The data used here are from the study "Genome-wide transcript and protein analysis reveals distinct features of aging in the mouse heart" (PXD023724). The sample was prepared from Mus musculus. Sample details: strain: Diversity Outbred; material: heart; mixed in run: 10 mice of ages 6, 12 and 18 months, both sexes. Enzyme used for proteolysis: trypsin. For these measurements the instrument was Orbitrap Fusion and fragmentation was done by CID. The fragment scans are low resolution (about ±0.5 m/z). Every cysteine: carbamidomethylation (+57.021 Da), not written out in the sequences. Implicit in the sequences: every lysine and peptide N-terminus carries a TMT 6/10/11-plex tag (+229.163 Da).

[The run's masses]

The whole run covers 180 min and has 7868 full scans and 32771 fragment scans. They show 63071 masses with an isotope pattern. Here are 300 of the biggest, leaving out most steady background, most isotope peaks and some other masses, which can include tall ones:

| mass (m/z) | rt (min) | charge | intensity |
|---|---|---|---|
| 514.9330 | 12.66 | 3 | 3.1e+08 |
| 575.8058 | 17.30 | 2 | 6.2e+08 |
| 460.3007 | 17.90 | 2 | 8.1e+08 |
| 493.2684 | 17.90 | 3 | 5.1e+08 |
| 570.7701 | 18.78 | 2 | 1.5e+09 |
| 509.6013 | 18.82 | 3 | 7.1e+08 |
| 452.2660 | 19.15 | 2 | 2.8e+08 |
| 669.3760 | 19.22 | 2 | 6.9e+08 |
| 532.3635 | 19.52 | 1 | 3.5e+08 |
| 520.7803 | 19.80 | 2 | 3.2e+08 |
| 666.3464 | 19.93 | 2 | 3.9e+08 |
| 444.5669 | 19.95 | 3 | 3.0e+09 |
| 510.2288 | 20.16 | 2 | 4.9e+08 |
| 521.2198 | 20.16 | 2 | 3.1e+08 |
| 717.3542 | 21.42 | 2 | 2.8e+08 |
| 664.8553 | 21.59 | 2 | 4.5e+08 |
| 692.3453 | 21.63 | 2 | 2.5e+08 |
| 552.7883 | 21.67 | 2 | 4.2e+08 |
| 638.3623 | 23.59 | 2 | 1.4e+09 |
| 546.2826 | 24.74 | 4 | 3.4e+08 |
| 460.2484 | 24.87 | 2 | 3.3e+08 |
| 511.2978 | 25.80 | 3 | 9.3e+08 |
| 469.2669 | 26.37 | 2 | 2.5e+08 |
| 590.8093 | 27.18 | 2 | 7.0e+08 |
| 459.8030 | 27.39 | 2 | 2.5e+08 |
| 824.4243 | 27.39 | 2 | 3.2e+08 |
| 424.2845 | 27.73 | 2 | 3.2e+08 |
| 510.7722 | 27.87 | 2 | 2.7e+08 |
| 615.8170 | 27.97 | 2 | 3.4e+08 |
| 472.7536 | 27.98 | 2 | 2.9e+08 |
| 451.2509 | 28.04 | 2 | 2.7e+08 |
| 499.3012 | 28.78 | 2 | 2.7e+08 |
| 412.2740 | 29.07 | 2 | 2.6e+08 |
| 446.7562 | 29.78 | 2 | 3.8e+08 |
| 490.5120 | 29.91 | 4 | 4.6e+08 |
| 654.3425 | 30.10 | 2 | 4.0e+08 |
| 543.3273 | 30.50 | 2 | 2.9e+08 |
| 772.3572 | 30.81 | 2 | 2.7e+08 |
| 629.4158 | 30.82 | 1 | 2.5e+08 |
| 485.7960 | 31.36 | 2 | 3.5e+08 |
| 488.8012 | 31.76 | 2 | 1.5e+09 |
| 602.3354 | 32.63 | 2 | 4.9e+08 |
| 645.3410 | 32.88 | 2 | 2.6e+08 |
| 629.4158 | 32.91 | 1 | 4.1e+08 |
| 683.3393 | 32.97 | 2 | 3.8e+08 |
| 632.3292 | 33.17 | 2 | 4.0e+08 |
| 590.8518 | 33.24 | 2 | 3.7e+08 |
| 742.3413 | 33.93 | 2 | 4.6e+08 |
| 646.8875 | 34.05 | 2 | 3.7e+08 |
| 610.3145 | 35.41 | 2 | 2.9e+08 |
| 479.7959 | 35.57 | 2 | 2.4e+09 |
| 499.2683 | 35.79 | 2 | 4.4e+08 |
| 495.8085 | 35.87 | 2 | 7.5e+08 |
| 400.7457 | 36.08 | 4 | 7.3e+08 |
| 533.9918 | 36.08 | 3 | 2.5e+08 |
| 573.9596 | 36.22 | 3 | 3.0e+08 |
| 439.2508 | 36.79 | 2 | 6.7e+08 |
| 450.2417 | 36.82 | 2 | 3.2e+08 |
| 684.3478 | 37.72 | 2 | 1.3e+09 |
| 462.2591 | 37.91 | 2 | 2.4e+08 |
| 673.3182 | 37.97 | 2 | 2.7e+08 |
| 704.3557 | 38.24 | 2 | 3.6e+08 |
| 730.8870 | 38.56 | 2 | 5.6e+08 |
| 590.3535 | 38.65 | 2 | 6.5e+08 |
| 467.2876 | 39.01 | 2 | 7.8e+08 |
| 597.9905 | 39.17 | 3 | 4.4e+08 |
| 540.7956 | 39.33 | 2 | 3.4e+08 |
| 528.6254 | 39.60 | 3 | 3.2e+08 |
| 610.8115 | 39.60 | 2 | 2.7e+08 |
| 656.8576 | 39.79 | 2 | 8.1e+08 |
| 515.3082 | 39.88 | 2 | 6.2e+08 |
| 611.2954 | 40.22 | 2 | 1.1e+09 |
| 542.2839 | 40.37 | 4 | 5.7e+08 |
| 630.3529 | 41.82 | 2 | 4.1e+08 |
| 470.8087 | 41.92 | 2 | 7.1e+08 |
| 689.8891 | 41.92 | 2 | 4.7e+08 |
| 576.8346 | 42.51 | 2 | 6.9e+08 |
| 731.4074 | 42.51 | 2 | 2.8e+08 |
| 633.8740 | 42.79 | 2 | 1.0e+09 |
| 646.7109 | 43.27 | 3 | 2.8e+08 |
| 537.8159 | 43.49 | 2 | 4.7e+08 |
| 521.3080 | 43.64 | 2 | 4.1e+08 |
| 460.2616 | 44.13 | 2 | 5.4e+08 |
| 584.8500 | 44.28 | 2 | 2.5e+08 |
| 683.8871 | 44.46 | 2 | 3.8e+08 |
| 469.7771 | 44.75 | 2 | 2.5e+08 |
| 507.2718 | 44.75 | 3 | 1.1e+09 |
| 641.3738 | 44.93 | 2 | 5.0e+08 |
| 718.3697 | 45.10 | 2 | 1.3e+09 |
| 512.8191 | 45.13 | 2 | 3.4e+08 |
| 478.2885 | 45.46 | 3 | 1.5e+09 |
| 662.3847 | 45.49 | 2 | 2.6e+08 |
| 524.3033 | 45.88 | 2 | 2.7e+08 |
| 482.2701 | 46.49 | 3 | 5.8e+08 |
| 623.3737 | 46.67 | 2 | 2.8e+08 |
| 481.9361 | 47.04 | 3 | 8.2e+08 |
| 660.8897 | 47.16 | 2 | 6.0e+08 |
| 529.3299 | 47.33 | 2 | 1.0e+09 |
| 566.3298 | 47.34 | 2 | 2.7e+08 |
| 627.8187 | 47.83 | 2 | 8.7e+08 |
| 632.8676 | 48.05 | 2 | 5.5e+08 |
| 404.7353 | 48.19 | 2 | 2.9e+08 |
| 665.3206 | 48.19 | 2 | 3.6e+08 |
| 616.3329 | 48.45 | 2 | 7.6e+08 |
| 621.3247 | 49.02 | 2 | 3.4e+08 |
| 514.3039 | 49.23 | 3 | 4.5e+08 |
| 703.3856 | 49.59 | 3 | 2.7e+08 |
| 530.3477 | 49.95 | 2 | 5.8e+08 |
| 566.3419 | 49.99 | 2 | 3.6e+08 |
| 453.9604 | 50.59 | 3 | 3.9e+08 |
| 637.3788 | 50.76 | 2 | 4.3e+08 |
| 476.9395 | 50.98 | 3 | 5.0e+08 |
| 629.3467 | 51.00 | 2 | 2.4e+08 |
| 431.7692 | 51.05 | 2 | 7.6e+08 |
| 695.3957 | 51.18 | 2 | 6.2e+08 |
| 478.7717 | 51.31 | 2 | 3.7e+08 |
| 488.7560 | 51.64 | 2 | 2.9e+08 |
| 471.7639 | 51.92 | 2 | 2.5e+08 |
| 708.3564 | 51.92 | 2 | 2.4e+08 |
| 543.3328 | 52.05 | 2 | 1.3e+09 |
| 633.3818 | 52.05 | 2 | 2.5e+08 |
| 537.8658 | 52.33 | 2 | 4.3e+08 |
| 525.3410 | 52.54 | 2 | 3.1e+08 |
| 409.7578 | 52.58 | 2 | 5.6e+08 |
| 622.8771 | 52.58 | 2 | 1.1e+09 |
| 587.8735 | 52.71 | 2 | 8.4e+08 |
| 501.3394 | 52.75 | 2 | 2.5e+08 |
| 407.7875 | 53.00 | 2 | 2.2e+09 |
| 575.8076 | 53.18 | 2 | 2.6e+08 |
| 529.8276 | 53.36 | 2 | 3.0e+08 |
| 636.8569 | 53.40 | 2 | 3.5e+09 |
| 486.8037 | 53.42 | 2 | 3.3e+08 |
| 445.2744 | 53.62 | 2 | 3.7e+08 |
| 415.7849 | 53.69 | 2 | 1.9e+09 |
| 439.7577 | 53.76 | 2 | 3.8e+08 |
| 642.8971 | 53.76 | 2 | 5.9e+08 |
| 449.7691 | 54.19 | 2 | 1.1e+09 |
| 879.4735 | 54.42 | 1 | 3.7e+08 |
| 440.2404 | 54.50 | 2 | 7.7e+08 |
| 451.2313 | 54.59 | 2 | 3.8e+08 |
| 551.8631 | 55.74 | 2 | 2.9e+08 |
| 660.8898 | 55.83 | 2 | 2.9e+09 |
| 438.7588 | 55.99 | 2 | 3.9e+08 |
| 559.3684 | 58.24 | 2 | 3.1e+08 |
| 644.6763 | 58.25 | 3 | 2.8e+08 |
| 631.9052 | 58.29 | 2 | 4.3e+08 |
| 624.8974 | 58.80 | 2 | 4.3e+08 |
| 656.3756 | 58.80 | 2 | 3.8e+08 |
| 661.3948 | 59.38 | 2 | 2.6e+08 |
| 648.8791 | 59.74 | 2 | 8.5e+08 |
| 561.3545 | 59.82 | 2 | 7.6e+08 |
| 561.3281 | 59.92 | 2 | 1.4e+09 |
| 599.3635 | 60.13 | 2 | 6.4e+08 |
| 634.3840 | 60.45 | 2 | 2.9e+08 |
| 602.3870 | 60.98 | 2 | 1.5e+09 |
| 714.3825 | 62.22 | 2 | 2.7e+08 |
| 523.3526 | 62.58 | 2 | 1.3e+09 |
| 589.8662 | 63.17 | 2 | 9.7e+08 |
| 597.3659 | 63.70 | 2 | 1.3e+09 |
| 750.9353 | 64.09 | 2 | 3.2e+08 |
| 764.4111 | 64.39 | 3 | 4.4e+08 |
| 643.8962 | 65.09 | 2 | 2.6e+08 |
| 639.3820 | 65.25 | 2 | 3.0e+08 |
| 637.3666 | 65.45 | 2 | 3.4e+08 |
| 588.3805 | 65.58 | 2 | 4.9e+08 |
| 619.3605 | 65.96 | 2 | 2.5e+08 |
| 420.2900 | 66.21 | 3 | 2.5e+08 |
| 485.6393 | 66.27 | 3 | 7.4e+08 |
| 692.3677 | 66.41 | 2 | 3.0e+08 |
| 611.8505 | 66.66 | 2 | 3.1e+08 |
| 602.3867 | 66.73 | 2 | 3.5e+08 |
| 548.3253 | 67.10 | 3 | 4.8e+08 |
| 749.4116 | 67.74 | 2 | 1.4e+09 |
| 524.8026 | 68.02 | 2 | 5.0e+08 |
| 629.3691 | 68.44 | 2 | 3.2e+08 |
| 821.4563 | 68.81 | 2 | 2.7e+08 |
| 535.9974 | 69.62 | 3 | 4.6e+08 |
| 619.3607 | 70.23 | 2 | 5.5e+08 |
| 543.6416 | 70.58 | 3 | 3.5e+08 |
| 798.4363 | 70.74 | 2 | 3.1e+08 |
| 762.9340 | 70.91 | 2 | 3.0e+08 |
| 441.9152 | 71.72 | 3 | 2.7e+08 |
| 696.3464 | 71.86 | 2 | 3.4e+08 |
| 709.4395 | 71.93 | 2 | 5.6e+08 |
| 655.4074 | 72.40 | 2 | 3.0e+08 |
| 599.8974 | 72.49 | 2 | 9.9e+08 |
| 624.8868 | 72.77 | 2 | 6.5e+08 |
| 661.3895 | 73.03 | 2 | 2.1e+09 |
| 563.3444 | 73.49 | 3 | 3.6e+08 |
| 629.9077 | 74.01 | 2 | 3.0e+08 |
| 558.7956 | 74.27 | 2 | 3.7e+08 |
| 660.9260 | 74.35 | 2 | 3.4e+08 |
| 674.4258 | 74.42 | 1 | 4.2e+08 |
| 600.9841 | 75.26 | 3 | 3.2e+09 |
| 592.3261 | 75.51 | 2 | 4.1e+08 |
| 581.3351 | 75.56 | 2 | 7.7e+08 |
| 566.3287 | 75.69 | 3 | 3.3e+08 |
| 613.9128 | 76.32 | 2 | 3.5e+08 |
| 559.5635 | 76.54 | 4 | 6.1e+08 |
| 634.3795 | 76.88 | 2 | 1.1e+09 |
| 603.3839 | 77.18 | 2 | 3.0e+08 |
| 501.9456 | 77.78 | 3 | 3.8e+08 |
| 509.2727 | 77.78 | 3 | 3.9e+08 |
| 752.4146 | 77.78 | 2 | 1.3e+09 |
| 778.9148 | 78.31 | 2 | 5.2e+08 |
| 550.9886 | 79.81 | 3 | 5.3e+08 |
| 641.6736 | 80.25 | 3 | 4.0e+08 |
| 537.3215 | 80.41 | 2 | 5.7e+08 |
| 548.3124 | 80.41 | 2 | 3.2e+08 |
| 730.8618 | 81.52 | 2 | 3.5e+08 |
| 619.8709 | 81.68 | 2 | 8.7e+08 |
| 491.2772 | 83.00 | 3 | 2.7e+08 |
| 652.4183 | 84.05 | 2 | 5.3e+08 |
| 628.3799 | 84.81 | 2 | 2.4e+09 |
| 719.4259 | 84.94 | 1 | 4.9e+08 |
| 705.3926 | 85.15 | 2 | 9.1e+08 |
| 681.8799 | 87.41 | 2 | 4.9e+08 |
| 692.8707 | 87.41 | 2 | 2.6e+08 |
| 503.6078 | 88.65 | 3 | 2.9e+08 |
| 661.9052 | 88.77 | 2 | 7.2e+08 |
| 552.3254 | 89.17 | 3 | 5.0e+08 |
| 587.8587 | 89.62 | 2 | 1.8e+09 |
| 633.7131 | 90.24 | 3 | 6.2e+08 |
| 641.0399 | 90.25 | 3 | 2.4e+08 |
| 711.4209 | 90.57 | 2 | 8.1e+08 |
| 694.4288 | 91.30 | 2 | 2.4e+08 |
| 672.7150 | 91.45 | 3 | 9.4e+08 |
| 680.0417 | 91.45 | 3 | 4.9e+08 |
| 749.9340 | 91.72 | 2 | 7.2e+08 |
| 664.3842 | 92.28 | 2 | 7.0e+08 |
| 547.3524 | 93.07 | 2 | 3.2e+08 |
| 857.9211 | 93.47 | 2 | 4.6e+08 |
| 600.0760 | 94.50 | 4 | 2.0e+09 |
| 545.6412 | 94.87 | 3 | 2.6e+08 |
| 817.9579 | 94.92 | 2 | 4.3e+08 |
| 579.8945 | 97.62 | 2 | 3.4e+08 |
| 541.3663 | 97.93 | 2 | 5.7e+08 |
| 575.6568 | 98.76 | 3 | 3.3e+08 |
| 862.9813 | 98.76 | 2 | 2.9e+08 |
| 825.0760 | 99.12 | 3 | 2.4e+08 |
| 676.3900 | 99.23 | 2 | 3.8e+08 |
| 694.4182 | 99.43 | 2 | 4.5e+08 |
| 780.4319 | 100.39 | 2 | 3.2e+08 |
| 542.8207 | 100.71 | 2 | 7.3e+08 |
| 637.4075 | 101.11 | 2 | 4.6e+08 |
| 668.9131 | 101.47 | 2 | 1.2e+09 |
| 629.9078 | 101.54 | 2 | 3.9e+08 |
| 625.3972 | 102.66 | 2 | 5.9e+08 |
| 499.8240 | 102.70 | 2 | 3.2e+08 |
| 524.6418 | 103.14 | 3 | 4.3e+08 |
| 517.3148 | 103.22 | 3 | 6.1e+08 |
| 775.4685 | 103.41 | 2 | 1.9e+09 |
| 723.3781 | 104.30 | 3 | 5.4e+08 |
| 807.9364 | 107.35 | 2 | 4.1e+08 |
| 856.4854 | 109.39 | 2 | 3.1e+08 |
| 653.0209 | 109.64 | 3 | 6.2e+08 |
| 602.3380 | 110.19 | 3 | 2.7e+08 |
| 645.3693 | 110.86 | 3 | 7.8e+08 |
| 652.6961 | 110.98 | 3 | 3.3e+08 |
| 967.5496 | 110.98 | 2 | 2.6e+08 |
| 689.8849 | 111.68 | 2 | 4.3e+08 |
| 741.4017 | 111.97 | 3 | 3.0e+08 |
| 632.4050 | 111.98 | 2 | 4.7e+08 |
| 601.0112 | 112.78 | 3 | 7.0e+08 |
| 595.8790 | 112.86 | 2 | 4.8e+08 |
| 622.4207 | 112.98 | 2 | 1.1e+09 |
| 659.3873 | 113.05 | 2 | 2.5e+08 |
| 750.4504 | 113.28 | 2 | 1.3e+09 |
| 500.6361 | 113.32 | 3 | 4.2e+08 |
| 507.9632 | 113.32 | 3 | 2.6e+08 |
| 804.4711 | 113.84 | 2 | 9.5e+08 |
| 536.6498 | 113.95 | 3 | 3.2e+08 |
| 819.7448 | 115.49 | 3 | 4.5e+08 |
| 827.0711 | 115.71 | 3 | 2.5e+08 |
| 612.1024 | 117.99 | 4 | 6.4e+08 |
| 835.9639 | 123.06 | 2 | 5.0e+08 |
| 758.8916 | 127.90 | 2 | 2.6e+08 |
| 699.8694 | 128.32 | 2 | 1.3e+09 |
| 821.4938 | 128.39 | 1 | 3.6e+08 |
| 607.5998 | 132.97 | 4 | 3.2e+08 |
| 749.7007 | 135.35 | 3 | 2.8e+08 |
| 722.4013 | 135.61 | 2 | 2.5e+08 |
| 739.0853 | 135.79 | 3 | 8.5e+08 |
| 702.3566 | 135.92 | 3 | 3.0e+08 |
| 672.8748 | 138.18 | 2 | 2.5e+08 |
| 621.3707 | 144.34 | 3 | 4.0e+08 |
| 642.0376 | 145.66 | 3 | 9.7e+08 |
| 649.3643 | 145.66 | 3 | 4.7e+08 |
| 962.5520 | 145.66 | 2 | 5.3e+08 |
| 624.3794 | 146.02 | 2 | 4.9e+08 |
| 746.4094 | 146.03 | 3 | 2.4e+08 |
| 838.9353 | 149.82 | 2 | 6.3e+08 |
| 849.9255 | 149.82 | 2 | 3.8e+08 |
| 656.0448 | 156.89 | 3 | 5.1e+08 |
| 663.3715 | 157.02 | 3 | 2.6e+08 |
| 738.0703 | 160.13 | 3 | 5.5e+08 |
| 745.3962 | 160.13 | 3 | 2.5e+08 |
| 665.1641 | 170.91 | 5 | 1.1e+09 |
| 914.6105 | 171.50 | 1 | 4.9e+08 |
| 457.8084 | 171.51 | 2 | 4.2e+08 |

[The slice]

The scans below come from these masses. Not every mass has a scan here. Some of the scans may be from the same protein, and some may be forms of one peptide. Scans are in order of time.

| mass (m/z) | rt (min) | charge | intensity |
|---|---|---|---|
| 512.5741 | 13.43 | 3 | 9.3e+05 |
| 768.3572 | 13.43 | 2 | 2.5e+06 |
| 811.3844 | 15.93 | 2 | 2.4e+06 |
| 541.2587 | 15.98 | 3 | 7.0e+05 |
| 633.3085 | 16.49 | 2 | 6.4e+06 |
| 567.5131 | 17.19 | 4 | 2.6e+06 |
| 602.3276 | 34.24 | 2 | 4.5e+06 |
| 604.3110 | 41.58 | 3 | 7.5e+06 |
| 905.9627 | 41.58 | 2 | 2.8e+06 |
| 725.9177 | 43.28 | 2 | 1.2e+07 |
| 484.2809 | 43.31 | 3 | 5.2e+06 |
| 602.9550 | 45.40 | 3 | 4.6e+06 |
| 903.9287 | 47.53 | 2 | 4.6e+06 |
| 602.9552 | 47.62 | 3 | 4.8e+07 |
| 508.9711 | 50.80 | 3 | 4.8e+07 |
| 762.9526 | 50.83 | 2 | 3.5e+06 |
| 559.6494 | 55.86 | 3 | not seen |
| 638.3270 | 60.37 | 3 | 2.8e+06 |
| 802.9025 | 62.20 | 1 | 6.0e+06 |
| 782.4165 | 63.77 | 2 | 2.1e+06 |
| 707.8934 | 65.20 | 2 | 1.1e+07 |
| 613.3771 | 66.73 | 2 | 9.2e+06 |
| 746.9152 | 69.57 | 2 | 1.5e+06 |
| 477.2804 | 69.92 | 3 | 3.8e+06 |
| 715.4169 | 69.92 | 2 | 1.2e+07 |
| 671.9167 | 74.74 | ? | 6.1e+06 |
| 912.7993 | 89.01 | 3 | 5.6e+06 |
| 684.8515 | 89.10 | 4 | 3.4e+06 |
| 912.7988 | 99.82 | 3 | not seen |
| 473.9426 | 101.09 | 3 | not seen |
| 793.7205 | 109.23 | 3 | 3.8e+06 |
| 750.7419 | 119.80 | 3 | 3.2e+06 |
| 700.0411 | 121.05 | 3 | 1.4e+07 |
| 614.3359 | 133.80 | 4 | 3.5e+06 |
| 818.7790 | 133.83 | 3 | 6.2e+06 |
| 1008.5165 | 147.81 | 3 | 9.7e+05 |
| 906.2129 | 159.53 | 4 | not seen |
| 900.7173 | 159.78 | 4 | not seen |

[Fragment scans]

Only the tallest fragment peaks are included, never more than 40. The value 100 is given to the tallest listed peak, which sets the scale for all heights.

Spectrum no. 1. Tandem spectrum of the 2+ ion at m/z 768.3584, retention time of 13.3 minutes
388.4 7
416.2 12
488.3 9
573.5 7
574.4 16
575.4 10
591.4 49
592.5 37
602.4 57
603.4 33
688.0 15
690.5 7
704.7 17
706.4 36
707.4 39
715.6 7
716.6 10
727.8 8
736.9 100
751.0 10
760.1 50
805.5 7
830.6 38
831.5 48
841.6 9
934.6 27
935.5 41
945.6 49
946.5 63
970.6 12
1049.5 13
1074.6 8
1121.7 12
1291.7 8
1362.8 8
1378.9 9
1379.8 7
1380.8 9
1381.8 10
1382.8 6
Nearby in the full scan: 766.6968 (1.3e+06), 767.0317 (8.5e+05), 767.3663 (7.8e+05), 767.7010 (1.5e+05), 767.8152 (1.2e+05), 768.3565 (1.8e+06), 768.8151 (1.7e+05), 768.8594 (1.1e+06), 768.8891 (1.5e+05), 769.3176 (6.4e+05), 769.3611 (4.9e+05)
Putative peptide: GEADLDDQSSNR [confident]
Peak assignments: a(2) at 388.4 | b(2) at 416.2 | y(5)-H2O at 573.5 | a(4) at 574.4 | y(5) at 591.4 | b(4) at 602.4 | y(6) at 706.4 | b(5) at 715.6 | b(6) at 830.6 | y(8) at 934.6 | b(7) at 945.6 | y(9) at 1049.5

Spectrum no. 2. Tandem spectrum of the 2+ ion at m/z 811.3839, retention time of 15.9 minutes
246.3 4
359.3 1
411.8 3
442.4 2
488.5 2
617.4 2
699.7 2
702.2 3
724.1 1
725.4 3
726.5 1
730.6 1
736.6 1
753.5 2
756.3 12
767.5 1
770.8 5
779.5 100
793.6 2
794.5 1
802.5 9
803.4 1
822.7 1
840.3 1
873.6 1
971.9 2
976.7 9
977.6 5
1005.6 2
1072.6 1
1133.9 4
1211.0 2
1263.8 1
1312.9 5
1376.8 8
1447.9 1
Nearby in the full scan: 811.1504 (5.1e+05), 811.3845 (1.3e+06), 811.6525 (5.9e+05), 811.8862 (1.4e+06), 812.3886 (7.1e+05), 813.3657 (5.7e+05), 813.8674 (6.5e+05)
Putative peptide: EEEQQM[+15.9949]LQDAR [fairly confident]
Peak assignments: y(2) at 246.3 | b(1) at 359.3 | b(3) at 617.4 | p-H2O²⁺ at 802.5 | b(9) at 1376.8

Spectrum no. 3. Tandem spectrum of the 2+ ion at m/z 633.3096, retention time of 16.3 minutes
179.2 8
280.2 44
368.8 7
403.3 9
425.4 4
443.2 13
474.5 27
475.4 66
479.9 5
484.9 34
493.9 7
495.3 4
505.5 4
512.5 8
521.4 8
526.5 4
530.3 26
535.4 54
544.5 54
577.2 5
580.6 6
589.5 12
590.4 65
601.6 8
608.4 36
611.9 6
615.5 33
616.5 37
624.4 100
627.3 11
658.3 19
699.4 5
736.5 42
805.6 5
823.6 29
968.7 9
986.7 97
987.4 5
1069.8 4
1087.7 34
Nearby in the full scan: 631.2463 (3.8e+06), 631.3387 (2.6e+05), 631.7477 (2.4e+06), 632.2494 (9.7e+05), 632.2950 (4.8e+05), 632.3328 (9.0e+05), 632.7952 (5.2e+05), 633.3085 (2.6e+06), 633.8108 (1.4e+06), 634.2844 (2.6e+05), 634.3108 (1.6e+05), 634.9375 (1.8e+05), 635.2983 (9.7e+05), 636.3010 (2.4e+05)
Putative peptide: HQIQSYTC [confident]
Peak assignments: y(1) at 179.2 | y(2) at 280.2 | b(4)²⁺ at 368.8 | b(5)-H2O²⁺ at 403.3 | y(3)-H2O at 425.4 | y(3) at 443.2 | b(6)²⁺ at 493.9 | b(2) at 495.3 | y(4) at 530.3 | b(7)²⁺ at 544.5 | b(3)-H2O at 590.4 | b(3) at 608.4 | p-H2O²⁺ at 624.4 | y(5) at 658.3 | b(4) at 736.5 | b(5)-H2O at 805.6 | b(5) at 823.6 | b(6)-H2O at 968.7 | b(6) at 986.7 | b(7)-H2O at 1069.8 | b(7) at 1087.7

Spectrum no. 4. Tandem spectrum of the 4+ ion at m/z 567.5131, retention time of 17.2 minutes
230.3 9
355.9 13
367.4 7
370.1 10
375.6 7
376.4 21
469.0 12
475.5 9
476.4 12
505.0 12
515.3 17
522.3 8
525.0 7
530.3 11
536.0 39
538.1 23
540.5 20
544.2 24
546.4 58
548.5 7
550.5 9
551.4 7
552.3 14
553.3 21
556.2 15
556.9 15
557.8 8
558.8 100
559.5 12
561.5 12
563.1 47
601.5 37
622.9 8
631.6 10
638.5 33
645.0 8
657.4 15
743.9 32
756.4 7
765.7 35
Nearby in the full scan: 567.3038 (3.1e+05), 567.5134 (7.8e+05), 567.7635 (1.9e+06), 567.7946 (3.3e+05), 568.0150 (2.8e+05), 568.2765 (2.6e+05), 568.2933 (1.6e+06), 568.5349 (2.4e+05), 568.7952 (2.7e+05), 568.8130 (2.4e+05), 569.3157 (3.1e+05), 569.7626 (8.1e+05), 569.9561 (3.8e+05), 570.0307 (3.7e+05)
Putative peptide: no reliable match

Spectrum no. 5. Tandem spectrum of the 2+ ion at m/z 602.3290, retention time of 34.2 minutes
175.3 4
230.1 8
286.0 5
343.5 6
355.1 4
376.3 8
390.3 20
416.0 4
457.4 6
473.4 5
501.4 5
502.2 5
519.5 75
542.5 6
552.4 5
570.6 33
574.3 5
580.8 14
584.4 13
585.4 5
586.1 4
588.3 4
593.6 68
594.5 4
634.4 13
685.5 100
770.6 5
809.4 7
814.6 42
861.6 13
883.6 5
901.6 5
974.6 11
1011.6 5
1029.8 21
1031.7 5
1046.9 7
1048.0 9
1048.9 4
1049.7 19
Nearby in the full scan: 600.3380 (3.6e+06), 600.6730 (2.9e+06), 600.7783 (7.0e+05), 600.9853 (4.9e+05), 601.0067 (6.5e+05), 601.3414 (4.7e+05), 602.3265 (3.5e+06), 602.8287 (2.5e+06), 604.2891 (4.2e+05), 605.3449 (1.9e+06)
Putative peptide: LNIDESQR [confident]
Peak assignments: y(1) at 175.3 | b(1) at 343.5 | y(3) at 390.3 | b(2) at 457.4 | y(4)-H2O at 501.4 | y(4) at 519.5 | a(3) at 542.5 | b(3)-H2O at 552.4 | b(3) at 570.6 | p-H2O²⁺ at 593.6 | y(5) at 634.4 | b(4) at 685.5 | b(5) at 814.6 | y(7) at 861.6 | b(6)-H2O at 883.6 | b(6) at 901.6 | b(7)-H2O at 1011.6 | b(7) at 1029.8

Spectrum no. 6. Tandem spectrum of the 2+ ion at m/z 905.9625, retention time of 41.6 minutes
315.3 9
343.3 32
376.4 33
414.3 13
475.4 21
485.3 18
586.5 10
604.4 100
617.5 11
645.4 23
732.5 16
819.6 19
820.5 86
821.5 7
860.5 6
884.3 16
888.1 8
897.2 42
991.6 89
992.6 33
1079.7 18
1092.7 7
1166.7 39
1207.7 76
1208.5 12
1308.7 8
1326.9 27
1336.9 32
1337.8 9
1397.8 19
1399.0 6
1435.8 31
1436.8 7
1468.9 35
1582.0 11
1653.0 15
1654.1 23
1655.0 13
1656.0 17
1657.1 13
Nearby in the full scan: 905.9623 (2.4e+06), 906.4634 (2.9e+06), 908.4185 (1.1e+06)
Putative peptide: LAACSSGDTDEVK [confident]
Peak assignments: a(1) at 315.3 | b(1) at 343.3 | y(1) at 376.4 | b(2) at 414.3 | y(2) at 475.4 | b(3) at 485.3 | y(3)-H2O at 586.5 | y(3) at 604.4 | a(4) at 617.5 | b(4) at 645.4 | b(5) at 732.5 | b(6) at 819.6 | y(5) at 820.5 | y(5) 13C at 821.5 | p-H2O²⁺ at 897.2 | b(8) at 991.6 | y(7) at 992.6 | y(8) at 1079.7 | b(9) at 1092.7 | y(9) at 1166.7 | b(10) at 1207.7 | b(10) 13C at 1208.5 | y(10)-H2O or a(11) at 1308.7 | y(10) at 1326.9 | b(11) at 1336.9 | b(11) 13C at 1337.8 | y(11) at 1397.8 | y(11) 13C at 1399.0 | b(12) at 1435.8 | b(12) 13C at 1436.8 | y(12) at 1468.9

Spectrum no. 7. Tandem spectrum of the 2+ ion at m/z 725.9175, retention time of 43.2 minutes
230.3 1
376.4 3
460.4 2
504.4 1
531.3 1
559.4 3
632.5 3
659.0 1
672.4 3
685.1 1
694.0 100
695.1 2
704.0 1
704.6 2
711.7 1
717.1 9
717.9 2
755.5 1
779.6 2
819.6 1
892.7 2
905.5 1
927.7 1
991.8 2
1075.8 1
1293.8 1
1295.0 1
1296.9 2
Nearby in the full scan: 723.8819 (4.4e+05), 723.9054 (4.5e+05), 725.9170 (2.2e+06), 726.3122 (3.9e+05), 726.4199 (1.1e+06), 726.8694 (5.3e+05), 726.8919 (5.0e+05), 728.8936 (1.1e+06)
Putative peptide: TEVLM[+15.9949]GAQK [confident]
Peak assignments: y(1) at 376.4 | b(2) at 460.4 | b(3) at 559.4 | y(4) at 632.5 | b(4) at 672.4 | p-H2O²⁺ at 717.1 | b(5) at 819.6 | y(6) at 892.7

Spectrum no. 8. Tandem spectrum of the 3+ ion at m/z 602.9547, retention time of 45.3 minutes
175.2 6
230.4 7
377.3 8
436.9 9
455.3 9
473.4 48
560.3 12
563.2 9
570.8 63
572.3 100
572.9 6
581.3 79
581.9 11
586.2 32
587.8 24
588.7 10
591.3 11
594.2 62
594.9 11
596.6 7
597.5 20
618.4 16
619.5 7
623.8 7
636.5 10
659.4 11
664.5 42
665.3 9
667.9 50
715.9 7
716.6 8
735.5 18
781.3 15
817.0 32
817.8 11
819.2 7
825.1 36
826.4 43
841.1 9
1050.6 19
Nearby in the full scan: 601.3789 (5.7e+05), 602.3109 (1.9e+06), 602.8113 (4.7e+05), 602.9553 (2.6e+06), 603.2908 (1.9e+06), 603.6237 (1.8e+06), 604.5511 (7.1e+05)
Putative peptide: unknown

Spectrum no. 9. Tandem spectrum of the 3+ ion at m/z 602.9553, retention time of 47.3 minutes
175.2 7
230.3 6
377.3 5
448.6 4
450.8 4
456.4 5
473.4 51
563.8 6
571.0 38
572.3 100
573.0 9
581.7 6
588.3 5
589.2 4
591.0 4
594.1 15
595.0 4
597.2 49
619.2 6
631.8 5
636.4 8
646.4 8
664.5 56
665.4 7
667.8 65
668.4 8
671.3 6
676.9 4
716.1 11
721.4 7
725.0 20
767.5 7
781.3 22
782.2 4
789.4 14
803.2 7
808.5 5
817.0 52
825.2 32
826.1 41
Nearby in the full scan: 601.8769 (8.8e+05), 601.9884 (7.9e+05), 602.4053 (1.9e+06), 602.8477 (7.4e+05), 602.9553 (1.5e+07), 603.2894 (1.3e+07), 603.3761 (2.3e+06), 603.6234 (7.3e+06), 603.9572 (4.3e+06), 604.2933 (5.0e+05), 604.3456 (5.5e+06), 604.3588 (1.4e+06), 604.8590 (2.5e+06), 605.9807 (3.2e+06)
Putative peptide: FASEANGYQDNIAR and a sodium ion in place of a proton (+21.982 Da), position not fixed by the fragments [fairly confident]
Peak assignments: y(1) at 175.2 | b(1) at 377.3 | y(4) at 473.4 | y(10)²⁺ at 572.3 | p-H2O³⁺ at 597.2 | a(4) at 636.4 | b(4)-H2O at 646.4 | b(4) at 664.5 | b(4) 13C at 665.4 | b(10)²⁺ at 667.8 | y(13)²⁺ or b(11)-H2O²⁺ at 716.1 | y(6)-NH3 at 721.4 | b(11)²⁺ at 725.0 | b(12)²⁺ at 781.3 | b(13)²⁺ at 817.0

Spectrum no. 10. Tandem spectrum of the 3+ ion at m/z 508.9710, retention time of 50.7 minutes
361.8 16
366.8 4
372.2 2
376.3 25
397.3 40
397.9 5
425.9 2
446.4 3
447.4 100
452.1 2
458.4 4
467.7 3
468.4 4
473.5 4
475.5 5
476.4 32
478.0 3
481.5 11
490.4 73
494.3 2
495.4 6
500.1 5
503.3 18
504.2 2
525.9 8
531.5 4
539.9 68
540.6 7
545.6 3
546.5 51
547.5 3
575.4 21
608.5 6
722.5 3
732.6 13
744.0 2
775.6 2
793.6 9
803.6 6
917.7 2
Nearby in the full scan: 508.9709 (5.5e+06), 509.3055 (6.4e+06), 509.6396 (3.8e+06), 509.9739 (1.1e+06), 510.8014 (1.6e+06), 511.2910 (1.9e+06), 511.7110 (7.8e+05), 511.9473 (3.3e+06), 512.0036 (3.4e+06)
Putative peptide: QHINAWVAK [confident]
Peak assignments: b(4)²⁺ at 361.8 | y(4)²⁺ at 366.8 | y(1) at 376.3 | b(5)²⁺ at 397.3 | y(2) at 447.4 | b(6)-H2O²⁺ at 481.5 | b(6)²⁺ at 490.4 | b(2) at 495.4 | p-H2O³⁺ at 503.3 | b(7)²⁺ at 539.9 | y(3) at 546.5 | y(3) 13C at 547.5 | b(8)²⁺ at 575.4 | b(3) at 608.5 | b(4) at 722.5 | y(4) at 732.6 | b(5) at 793.6 | y(5) at 803.6 | y(6) at 917.7

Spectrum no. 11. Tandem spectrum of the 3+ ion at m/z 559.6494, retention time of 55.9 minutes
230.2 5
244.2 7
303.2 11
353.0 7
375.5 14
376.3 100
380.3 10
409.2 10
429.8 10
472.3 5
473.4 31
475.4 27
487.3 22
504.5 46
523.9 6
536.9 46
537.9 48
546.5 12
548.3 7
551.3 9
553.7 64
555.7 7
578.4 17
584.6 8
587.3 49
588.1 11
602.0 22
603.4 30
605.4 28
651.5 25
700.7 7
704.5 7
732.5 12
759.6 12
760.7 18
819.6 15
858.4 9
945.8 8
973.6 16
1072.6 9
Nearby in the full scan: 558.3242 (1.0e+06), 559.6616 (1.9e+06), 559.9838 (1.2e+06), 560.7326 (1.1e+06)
Putative peptide: LCQQVDVTQK [confident]
Peak assignments: y(3)²⁺ at 303.2 | y(4)²⁺ at 353.0 | y(1) at 376.3 | b(4)²⁺ at 380.3 | b(5)²⁺ at 429.8 | a(2) at 475.4 | b(6)²⁺ or y(2)-NH3 at 487.3 | y(2) at 504.5 | y(7)²⁺ at 523.9 | b(7)²⁺ at 536.9 | p-H2O³⁺ at 553.7 | b(8)-H2O²⁺ at 578.4 | b(8)²⁺ at 587.3 | a(3) at 603.4 | y(3) at 605.4 | b(9)²⁺ at 651.5 | y(4) at 704.5 | b(4) at 759.6 | y(5) at 819.6 | b(5) at 858.4 | b(6) at 973.6 | b(7) at 1072.6

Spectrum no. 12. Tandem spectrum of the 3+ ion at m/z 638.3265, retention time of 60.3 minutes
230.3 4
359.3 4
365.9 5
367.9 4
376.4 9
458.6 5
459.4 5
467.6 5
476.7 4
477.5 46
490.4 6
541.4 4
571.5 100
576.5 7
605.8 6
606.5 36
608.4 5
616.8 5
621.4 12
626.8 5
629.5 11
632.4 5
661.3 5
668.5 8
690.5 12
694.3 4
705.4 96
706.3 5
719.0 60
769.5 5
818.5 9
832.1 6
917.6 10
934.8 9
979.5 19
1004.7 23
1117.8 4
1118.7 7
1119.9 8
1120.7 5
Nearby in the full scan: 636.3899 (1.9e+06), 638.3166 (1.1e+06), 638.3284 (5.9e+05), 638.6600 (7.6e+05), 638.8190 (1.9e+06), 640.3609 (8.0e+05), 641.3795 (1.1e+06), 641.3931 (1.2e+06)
Putative peptide: EDTQEM[+15.9949]PFNVTK [confident]
Peak assignments: b(1) at 359.3 | y(1) at 376.4 | y(2) at 477.5 | b(6)²⁺ at 490.4 | y(7)²⁺ at 541.4 | y(3) at 576.5 | y(8)²⁺ at 605.8 | y(4) at 690.5 | b(10)²⁺ at 719.0 | y(6)-NH3 at 917.6 | y(6) at 934.8 | b(6) at 979.5

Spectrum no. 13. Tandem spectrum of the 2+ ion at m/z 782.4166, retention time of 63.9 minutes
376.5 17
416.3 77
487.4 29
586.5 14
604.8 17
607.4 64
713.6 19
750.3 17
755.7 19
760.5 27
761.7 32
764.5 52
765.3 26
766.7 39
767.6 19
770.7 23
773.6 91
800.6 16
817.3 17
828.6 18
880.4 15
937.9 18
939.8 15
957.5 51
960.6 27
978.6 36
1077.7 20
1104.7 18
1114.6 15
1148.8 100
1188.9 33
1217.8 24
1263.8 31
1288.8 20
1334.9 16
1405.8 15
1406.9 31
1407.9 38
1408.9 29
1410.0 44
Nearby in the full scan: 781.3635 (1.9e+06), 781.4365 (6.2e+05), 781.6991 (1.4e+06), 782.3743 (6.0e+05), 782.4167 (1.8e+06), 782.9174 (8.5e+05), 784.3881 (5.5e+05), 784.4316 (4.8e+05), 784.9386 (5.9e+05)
Putative peptide: ADAVNQEFLATR [confident]
Peak assignments: b(2) at 416.3 | b(3) at 487.4 | b(4) at 586.5 | y(5) at 607.4 | p-H2O²⁺ at 773.6 | a(6) at 800.6 | b(6) at 828.6 | b(7) at 957.5 | y(8)-H2O at 960.6 | y(8) at 978.6 | y(9) at 1077.7 | b(8) at 1104.7 | y(10) at 1148.8 | b(9) at 1217.8 | y(11) at 1263.8 | b(10) at 1288.8

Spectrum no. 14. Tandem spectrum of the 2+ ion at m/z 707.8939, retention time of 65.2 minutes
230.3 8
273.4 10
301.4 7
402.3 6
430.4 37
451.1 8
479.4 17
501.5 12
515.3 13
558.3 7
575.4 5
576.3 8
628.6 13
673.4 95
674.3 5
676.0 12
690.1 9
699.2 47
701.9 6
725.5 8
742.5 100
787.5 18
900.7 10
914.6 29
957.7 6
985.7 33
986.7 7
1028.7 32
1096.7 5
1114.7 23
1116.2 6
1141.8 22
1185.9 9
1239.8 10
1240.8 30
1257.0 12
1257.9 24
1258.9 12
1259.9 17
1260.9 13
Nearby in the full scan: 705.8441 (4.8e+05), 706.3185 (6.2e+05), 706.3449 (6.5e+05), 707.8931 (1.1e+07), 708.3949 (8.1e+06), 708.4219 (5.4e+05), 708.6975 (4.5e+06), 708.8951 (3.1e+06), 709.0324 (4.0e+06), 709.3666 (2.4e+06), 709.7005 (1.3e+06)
Putative peptide: AEAGDNLGALVR [confident]
Peak assignments: a(1) at 273.4 | b(1) at 301.4 | a(2) at 402.3 | b(2) at 430.4 | b(3) at 501.5 | y(6) at 628.6 | b(5) at 673.4 | b(5) 13C at 674.3 | p-H2O²⁺ at 699.2 | y(7)-NH3 at 725.5 | y(7) at 742.5 | b(6) at 787.5 | b(7) at 900.7 | y(9) at 914.6 | b(8) at 957.7 | y(10) at 985.7 | y(10) 13C at 986.7 | b(9) at 1028.7 | y(11)-H2O at 1096.7 | y(11) at 1114.7 | b(10) at 1141.8 | b(11) at 1240.8

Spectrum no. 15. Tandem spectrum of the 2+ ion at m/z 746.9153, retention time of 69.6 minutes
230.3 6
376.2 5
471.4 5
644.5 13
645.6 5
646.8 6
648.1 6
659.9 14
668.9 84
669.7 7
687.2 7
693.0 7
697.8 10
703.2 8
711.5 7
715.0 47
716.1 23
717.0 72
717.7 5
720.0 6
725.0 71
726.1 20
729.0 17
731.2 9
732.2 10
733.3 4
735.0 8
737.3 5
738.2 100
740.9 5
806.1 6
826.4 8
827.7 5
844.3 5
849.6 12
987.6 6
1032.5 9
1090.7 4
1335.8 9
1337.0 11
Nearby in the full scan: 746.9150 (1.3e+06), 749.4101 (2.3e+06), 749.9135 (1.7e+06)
Putative peptide: unassigned

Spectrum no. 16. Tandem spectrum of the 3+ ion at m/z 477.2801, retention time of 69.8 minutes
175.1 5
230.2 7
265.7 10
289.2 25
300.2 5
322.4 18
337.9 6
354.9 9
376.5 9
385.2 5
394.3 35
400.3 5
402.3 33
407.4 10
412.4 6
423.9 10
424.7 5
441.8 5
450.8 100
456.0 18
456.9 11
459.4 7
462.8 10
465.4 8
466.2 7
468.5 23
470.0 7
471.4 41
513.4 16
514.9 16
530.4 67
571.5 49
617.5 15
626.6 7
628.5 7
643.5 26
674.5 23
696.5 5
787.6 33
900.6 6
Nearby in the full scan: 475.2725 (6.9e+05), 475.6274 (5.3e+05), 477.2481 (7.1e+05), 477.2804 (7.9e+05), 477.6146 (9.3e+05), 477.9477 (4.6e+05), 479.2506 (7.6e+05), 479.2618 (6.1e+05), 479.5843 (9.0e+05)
Putative peptide: NSSVGLIQLNR [confident]
Peak assignments: y(1) at 175.1 | y(4)²⁺ at 265.7 | y(2) at 289.2 | y(5)²⁺ at 322.4 | b(5)²⁺ at 337.9 | b(6)²⁺ at 394.3 | y(3) at 402.3 | y(7)²⁺ at 407.4 | b(7)-H2O²⁺ at 441.8 | b(7)²⁺ at 450.8 | p-H2O³⁺ at 471.4 | y(4)-NH3 at 513.4 | b(8)²⁺ at 514.9 | y(4) at 530.4 | b(9)²⁺ at 571.5 | b(4) at 617.5 | b(10)²⁺ at 628.5 | y(5) at 643.5 | b(5) at 674.5 | b(6) at 787.6 | b(7) at 900.6

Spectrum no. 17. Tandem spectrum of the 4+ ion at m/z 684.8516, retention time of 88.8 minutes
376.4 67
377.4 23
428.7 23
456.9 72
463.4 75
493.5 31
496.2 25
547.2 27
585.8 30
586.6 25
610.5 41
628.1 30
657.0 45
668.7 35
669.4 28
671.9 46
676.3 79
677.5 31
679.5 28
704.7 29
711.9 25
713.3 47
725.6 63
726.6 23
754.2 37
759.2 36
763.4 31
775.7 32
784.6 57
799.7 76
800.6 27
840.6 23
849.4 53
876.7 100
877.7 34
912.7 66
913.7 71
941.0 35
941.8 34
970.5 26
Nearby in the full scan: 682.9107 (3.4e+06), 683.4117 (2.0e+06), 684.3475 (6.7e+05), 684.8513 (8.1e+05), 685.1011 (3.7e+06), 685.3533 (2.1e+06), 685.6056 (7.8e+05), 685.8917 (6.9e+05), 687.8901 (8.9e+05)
Putative peptide: ELQAQLQEQQVQVEMDM[+15.9949]SK [fairly confident]; else ELQAQLQEQQVQVEM[+15.9949]DMSK [doubtful]
Peak assignments (top candidate): y(1) at 376.4 | y(1) 13C at 377.4 | y(2) at 463.4 | y(3) at 610.5 | b(10)-H2O²⁺ at 704.7 | y(4) at 725.6 | y(4) 13C at 726.6 | b(11)-H2O²⁺ at 754.2 | y(11)²⁺ at 784.6 | b(5) at 799.7 | b(5) 13C at 800.6 | b(13)²⁺ at 876.7 | b(6) at 912.7 | b(14)²⁺ at 941.0

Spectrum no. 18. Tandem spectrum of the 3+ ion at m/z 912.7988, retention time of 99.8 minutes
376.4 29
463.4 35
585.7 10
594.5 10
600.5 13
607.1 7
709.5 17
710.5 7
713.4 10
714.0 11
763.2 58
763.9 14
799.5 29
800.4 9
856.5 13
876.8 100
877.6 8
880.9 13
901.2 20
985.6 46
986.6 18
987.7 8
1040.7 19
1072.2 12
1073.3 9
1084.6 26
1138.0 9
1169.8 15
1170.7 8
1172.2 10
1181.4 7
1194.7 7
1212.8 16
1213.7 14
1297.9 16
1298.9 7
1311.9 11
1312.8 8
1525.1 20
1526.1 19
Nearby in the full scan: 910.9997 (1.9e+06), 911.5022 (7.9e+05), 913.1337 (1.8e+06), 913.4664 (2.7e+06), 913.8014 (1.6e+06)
Same neutral mass as scan 17, in a different charge state, but 11 min later. A modification may sit on another residue here, which would move the fragments between the two sites. The peaks in common include that scan's b(5), b(13)²⁺, y(1) and y(2).
Putative peptide: ELQAQLQEQQVQVEM[+15.9949]DMSK [confident]
Peak assignments: y(1) at 376.4 | y(2) at 463.4 | b(8)²⁺ at 585.7 | y(3) at 594.5 | b(3) at 600.5 | y(8)²⁺ at 607.1 | y(4) at 709.5 | y(4) 13C at 710.5 | b(10)²⁺ at 713.4 | b(11)²⁺ at 763.2 | b(5) at 799.5 | b(5) 13C at 800.4 | y(5) at 856.5 | b(13)²⁺ at 876.8 | y(6) at 985.6 | y(6) 13C at 986.6 | b(7) at 1040.7 | b(16)²⁺ at 1072.2 | y(7) at 1084.6 | b(17)²⁺ at 1138.0 | b(8) at 1169.8 | b(8) 13C at 1170.7 | b(18)-H2O²⁺ at 1172.2 | y(8)-H2O at 1194.7 | y(8) at 1212.8 | y(8) 13C at 1213.7 | b(9) at 1297.9 | b(9) 13C at 1298.9 | y(9) at 1311.9 | y(9) 13C at 1312.8 | b(11) at 1525.1 | b(11) 13C at 1526.1

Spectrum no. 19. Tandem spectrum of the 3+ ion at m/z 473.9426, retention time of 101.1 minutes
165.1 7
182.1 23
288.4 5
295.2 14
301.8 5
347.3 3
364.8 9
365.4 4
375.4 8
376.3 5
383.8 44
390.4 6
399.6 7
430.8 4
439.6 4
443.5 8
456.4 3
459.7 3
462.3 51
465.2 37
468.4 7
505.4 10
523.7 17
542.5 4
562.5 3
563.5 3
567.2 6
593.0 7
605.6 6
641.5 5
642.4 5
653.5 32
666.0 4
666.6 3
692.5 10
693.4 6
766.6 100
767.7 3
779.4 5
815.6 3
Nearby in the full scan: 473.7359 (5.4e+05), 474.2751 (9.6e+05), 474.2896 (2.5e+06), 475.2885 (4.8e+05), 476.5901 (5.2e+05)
Putative peptide: VVNVSSMVSLR [fairly confident]
Peak assignments: y(2) at 288.4 | b(5)²⁺ at 364.8 | y(3) at 375.4 | y(7)²⁺ at 390.4 | y(4)-H2O at 456.4 | b(7)-H2O²⁺ at 465.2 | b(8)²⁺ at 523.7 | b(3) at 542.5 | y(5) at 605.6 | b(4) at 641.5 | y(6) at 692.5 | y(6) 13C at 693.4 | y(7) at 779.4 | b(6) at 815.6

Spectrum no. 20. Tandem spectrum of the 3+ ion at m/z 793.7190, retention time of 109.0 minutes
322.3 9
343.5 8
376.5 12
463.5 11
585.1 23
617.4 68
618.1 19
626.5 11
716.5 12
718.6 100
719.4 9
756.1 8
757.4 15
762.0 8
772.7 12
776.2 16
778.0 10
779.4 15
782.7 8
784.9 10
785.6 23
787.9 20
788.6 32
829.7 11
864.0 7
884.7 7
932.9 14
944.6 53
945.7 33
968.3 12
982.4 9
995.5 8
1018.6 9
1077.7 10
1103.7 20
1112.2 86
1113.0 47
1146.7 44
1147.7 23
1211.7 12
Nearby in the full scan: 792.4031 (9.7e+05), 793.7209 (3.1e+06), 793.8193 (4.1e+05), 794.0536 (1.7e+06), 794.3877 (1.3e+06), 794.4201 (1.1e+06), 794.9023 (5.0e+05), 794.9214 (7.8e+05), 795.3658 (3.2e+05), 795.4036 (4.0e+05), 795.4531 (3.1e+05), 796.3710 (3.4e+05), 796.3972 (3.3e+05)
Putative peptide: NTATVLDSDGSYFMYSK plus a sodium ion in place of a proton (+21.982 Da), site not determined [fairly confident]
Peak assignments: y(1) at 376.5 | y(2) at 463.5 | b(9)²⁺ at 585.1 | b(4) at 617.4 | y(3) at 626.5 | b(5) at 716.5 | y(10)²⁺ at 718.6 | y(4) at 757.4 | y(11)²⁺ at 776.2 | p-H2O³⁺ at 787.9 | b(6) at 829.7 | y(14)²⁺ at 932.9 | b(7) at 944.6 | b(7) 13C at 945.7 | y(15)²⁺ at 968.3 | y(16)²⁺ at 1018.6 | y(8) at 1211.7

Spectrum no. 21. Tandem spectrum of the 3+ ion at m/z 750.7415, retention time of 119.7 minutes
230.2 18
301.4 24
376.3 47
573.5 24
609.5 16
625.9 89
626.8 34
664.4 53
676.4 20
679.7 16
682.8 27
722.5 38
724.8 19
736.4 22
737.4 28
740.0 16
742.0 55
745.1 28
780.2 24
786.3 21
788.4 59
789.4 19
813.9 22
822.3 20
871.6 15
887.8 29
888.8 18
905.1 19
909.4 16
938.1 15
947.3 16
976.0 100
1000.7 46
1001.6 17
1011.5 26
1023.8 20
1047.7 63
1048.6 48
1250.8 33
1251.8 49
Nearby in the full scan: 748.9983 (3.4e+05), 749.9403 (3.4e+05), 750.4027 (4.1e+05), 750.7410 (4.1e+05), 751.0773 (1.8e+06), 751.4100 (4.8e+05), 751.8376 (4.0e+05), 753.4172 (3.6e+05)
Putative peptide: APQVYVLPPPAEEMTK plus a sodium ion in place of a proton (+21.982 Da), site not determined [tentative]
Peak assignments: b(1) at 301.4 | y(1) at 376.3 | y(9)²⁺ at 625.9 | y(10)²⁺ at 682.8 | y(4) at 737.4 | p-H2O³⁺ at 745.1 | b(5) at 788.4 | b(5) 13C at 789.4 | b(13)²⁺ at 822.3 | y(5)-NH3 at 871.6 | b(14)²⁺ or b(6) at 887.8 | b(15)²⁺ at 938.1 | y(15)²⁺ at 976.0 | b(7) at 1000.7 | b(7) 13C at 1001.6 | y(9) at 1250.8

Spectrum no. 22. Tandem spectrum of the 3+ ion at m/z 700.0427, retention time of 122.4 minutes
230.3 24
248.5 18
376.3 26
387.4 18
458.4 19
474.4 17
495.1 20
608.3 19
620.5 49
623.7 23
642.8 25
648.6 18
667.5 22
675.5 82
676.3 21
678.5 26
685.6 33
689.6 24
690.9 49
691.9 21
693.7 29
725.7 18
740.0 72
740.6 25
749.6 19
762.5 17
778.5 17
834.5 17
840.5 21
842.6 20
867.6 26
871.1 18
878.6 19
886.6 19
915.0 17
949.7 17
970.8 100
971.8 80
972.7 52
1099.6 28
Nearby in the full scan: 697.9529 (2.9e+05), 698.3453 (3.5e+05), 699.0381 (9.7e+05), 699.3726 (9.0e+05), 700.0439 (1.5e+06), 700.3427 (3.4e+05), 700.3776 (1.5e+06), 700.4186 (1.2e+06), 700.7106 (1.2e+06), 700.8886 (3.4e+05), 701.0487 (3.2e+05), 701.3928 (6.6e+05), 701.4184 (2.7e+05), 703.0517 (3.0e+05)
Putative peptide: GQATDIAIQAEEIMK and a sodium ion in place of a proton (+21.982 Da), position not fixed by the fragments [fairly confident]
Peak assignments: y(1) at 376.3 | a(2) at 387.4 | a(3) at 458.4 | y(3) at 620.5 | y(9)²⁺ at 642.8 | b(11)²⁺ at 675.5 | b(12)²⁺ at 740.0 | y(4) at 749.6 | y(13)²⁺ at 842.6 | b(7) at 886.6 | y(7) at 1099.6

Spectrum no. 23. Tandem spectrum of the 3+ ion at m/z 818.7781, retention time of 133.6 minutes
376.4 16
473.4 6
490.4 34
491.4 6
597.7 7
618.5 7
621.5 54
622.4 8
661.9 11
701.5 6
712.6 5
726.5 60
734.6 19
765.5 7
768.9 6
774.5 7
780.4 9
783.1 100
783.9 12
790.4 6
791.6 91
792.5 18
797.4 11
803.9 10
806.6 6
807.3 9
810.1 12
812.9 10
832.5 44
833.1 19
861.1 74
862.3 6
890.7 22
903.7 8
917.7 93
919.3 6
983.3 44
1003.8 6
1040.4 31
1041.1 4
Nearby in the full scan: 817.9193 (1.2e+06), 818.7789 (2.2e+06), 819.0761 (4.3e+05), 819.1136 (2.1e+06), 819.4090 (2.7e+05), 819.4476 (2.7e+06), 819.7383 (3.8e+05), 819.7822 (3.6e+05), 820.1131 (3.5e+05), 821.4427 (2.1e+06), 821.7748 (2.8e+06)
Putative peptide: FRSETITEEELVGLMNK [confident]
Peak assignments: y(1) at 376.4 | y(2)-NH3 at 473.4 | y(2) at 490.4 | y(2) 13C at 491.4 | b(8)²⁺ at 597.7 | y(3) at 621.5 | y(3) 13C at 622.4 | b(9)²⁺ at 661.9 | b(10)²⁺ at 726.5 | y(4) at 734.6 | b(11)²⁺ at 783.1 | y(5) at 791.6 | y(5) 13C at 792.5 | p-H2O³⁺ at 812.9 | b(12)²⁺ at 832.5 | b(13)²⁺ at 861.1 | y(6) at 890.7 | b(14)²⁺ at 917.7 | b(15)²⁺ at 983.3 | y(7) at 1003.8 | b(16)²⁺ at 1040.4

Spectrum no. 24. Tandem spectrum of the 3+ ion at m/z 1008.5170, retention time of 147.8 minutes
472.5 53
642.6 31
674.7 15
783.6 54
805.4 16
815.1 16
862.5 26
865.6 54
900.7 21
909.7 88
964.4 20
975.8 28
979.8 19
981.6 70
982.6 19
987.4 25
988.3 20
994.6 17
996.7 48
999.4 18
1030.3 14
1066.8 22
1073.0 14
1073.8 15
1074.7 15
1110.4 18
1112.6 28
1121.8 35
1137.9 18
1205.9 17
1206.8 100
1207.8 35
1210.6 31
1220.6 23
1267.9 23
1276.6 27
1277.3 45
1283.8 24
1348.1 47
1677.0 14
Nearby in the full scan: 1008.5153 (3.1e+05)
Putative peptide: MYSTAPTPQPGTGGTPLAGFGYGLPISR [fairly confident]
Peak assignments: y(4) at 472.5 | y(6) at 642.6 | y(13)²⁺ at 674.7 | b(5) at 783.6 | y(8) at 862.5 | y(19)-H2O²⁺ at 900.7 | y(19)²⁺ at 909.7 | b(18)²⁺ at 979.8 | b(7) at 981.6 | b(7) 13C at 982.6 | b(19)-H2O²⁺ at 999.4 | y(10) at 1066.8 | y(22)²⁺ or b(20)-H2O²⁺ at 1073.0 | b(21)²⁺ at 1110.4 | y(11) at 1137.9 | b(9) at 1206.8 | b(9) 13C at 1207.8 | b(24)-H2O²⁺ at 1267.9 | b(24)²⁺ at 1276.6 | y(13) at 1348.1 | b(15) at 1677.0

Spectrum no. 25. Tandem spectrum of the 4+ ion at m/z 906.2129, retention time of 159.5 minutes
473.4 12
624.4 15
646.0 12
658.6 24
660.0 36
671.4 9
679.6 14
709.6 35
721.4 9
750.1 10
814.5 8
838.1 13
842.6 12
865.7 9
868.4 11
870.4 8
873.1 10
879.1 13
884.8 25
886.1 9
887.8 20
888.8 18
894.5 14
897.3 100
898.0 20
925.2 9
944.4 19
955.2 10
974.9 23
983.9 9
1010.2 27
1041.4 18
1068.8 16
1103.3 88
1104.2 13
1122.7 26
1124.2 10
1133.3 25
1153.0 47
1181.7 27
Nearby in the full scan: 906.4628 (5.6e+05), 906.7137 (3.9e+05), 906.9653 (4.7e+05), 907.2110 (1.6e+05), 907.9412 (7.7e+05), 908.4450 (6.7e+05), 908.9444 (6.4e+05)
Putative peptide: no confident match

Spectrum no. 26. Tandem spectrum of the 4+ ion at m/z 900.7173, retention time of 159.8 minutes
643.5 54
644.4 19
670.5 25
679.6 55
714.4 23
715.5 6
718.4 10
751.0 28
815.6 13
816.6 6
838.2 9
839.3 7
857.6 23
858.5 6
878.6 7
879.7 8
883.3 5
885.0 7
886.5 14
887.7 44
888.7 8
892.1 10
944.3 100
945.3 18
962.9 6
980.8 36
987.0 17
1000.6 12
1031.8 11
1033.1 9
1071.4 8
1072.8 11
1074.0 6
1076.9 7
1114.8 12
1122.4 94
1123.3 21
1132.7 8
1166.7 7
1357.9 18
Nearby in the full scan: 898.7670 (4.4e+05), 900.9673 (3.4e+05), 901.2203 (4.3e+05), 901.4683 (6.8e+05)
Putative peptide: VTVEPSPELHVWAVLPCVPQTSETAPLEER [fairly confident]
Peak assignments: y(5) at 643.5 | y(5) 13C at 644.4 | y(12)²⁺ at 679.6 | y(6) at 714.4 | y(6) 13C at 715.5 | y(7) at 815.6 | y(7) 13C at 816.6 | b(13)²⁺ at 838.2 | y(15)²⁺ at 857.6 | b(14)²⁺ at 887.7 | b(15)²⁺ or y(8) at 944.3 | y(9) at 1031.8 | b(17)²⁺ at 1072.8 | y(10)-H2O at 1114.8 | b(18)²⁺ at 1122.4 | y(10) at 1132.7 | y(12) at 1357.9

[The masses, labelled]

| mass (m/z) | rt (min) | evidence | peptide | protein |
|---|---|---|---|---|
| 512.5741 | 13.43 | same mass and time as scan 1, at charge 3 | GEADLDDQSSNR | Ppp1r12b |
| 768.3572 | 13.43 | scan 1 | GEADLDDQSSNR | Ppp1r12b |
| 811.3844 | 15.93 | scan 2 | EEEQQM[+15.9949]LQDAR | Ppp1r12b |
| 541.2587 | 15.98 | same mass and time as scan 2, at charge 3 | EEEQQM[+15.9949]LQDAR | Ppp1r12b |
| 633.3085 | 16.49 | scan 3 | HQIQSYTC | Des |
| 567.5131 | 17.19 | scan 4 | unknown | - |
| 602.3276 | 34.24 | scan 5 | LNIDESQR | Arhgap1 |
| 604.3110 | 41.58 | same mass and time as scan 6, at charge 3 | LAACSSGDTDEVK | Ppp1r12b |
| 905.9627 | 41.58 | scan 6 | LAACSSGDTDEVK | Ppp1r12b |
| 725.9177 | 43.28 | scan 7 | TEVLM[+15.9949]GAQK | Lamb2 |
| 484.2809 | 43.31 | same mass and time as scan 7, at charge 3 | TEVLM[+15.9949]GAQK | Lamb2 |
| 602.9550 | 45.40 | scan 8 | unknown | - |
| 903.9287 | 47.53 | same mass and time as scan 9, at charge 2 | FASEANGYQDNIAR and a sodium ion in place of a proton (+21.982 Da), position not fixed by the fragments | Des |
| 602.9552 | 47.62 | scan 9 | FASEANGYQDNIAR with a sodium ion in place of a proton (+21.982 Da); the site is not settled | Des |
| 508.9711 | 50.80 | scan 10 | QHINAWVAK | Serpinb6b |
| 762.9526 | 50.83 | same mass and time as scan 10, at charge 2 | QHINAWVAK | Serpinb6b |
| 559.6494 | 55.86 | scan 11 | LCQQVDVTQK | Mfn1 |
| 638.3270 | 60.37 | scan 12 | EDTQEM[+15.9949]PFNVTK | Serpinb6b |
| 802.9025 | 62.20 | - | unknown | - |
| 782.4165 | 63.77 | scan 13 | ADAVNQEFLATR | Des |
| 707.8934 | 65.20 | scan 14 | AEAGDNLGALVR | Tufm |
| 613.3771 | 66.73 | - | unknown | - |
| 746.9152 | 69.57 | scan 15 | unknown | - |
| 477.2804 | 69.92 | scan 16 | NSSVGLIQLNR | Echs1 |
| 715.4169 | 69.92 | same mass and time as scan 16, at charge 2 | NSSVGLIQLNR | Echs1 |
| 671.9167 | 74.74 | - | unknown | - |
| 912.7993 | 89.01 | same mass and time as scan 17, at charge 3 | ELQAQLQEQQVQVEMDM[+15.9949]SK (site uncertain) | Des |
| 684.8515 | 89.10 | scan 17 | ELQAQLQEQQVQVEMDM[+15.9949]SK (site uncertain) | Des |
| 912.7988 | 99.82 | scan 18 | ELQAQLQEQQVQVEM[+15.9949]DMSK | Des |
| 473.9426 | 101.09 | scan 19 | VVNVSSMVSLR | Cbr1 |
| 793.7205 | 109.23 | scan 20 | NTATVLDSDGSYFMYSK, carrying a sodium ion in place of a proton (+21.982 Da) at an undetermined site | Igh |
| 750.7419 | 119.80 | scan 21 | APQVYVLPPPAEEMTK + a sodium ion in place of a proton (+21.982 Da) (site open) (only a guess) | Igh, if the peptide is right |
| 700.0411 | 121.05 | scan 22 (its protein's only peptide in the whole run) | GQATDIAIQAEEIMK, carrying a sodium ion in place of a proton (+21.982 Da) at an undetermined site | Clpp (rests on one peptide) |
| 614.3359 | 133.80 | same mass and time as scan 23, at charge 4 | FRSETITEEELVGLMNK | Cbr1 |
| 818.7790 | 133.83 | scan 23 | FRSETITEEELVGLMNK | Cbr1 |
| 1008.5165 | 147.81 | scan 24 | MYSTAPTPQPGTGGTPLAGFGYGLPISR | Pdk2 |
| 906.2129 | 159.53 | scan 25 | unknown | - |
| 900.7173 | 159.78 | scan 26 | VTVEPSPELHVWAVLPCVPQTSETAPLEER | Iba57 |

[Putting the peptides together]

- Scans 1, 2 and 6: 3 peptides of Protein phosphatase 1 regulatory subunit 12B (Ppp1r12b, Q8BG95). These scans cover residues 63-75, 190-200 and 775-786 of its 976 residues.
- Scans 3, 9, 13, 17 and 18: 4 peptides of Desmin (Des, P31001). These scans cover residues 93-104, 248-266, 325-332 and 355-368 of its 469 residues.
- Scans 10 and 12: 2 peptides of NK13 (Serpinb6b, O08804). These scans cover residues 134-142 and 182-193 of its 377 residues.
- Scans 19 and 23: 2 peptides of Carbonyl reductase [NADPH] 1 (Cbr1, P48758). These scans cover residues 135-145 and 158-174 of its 277 residues.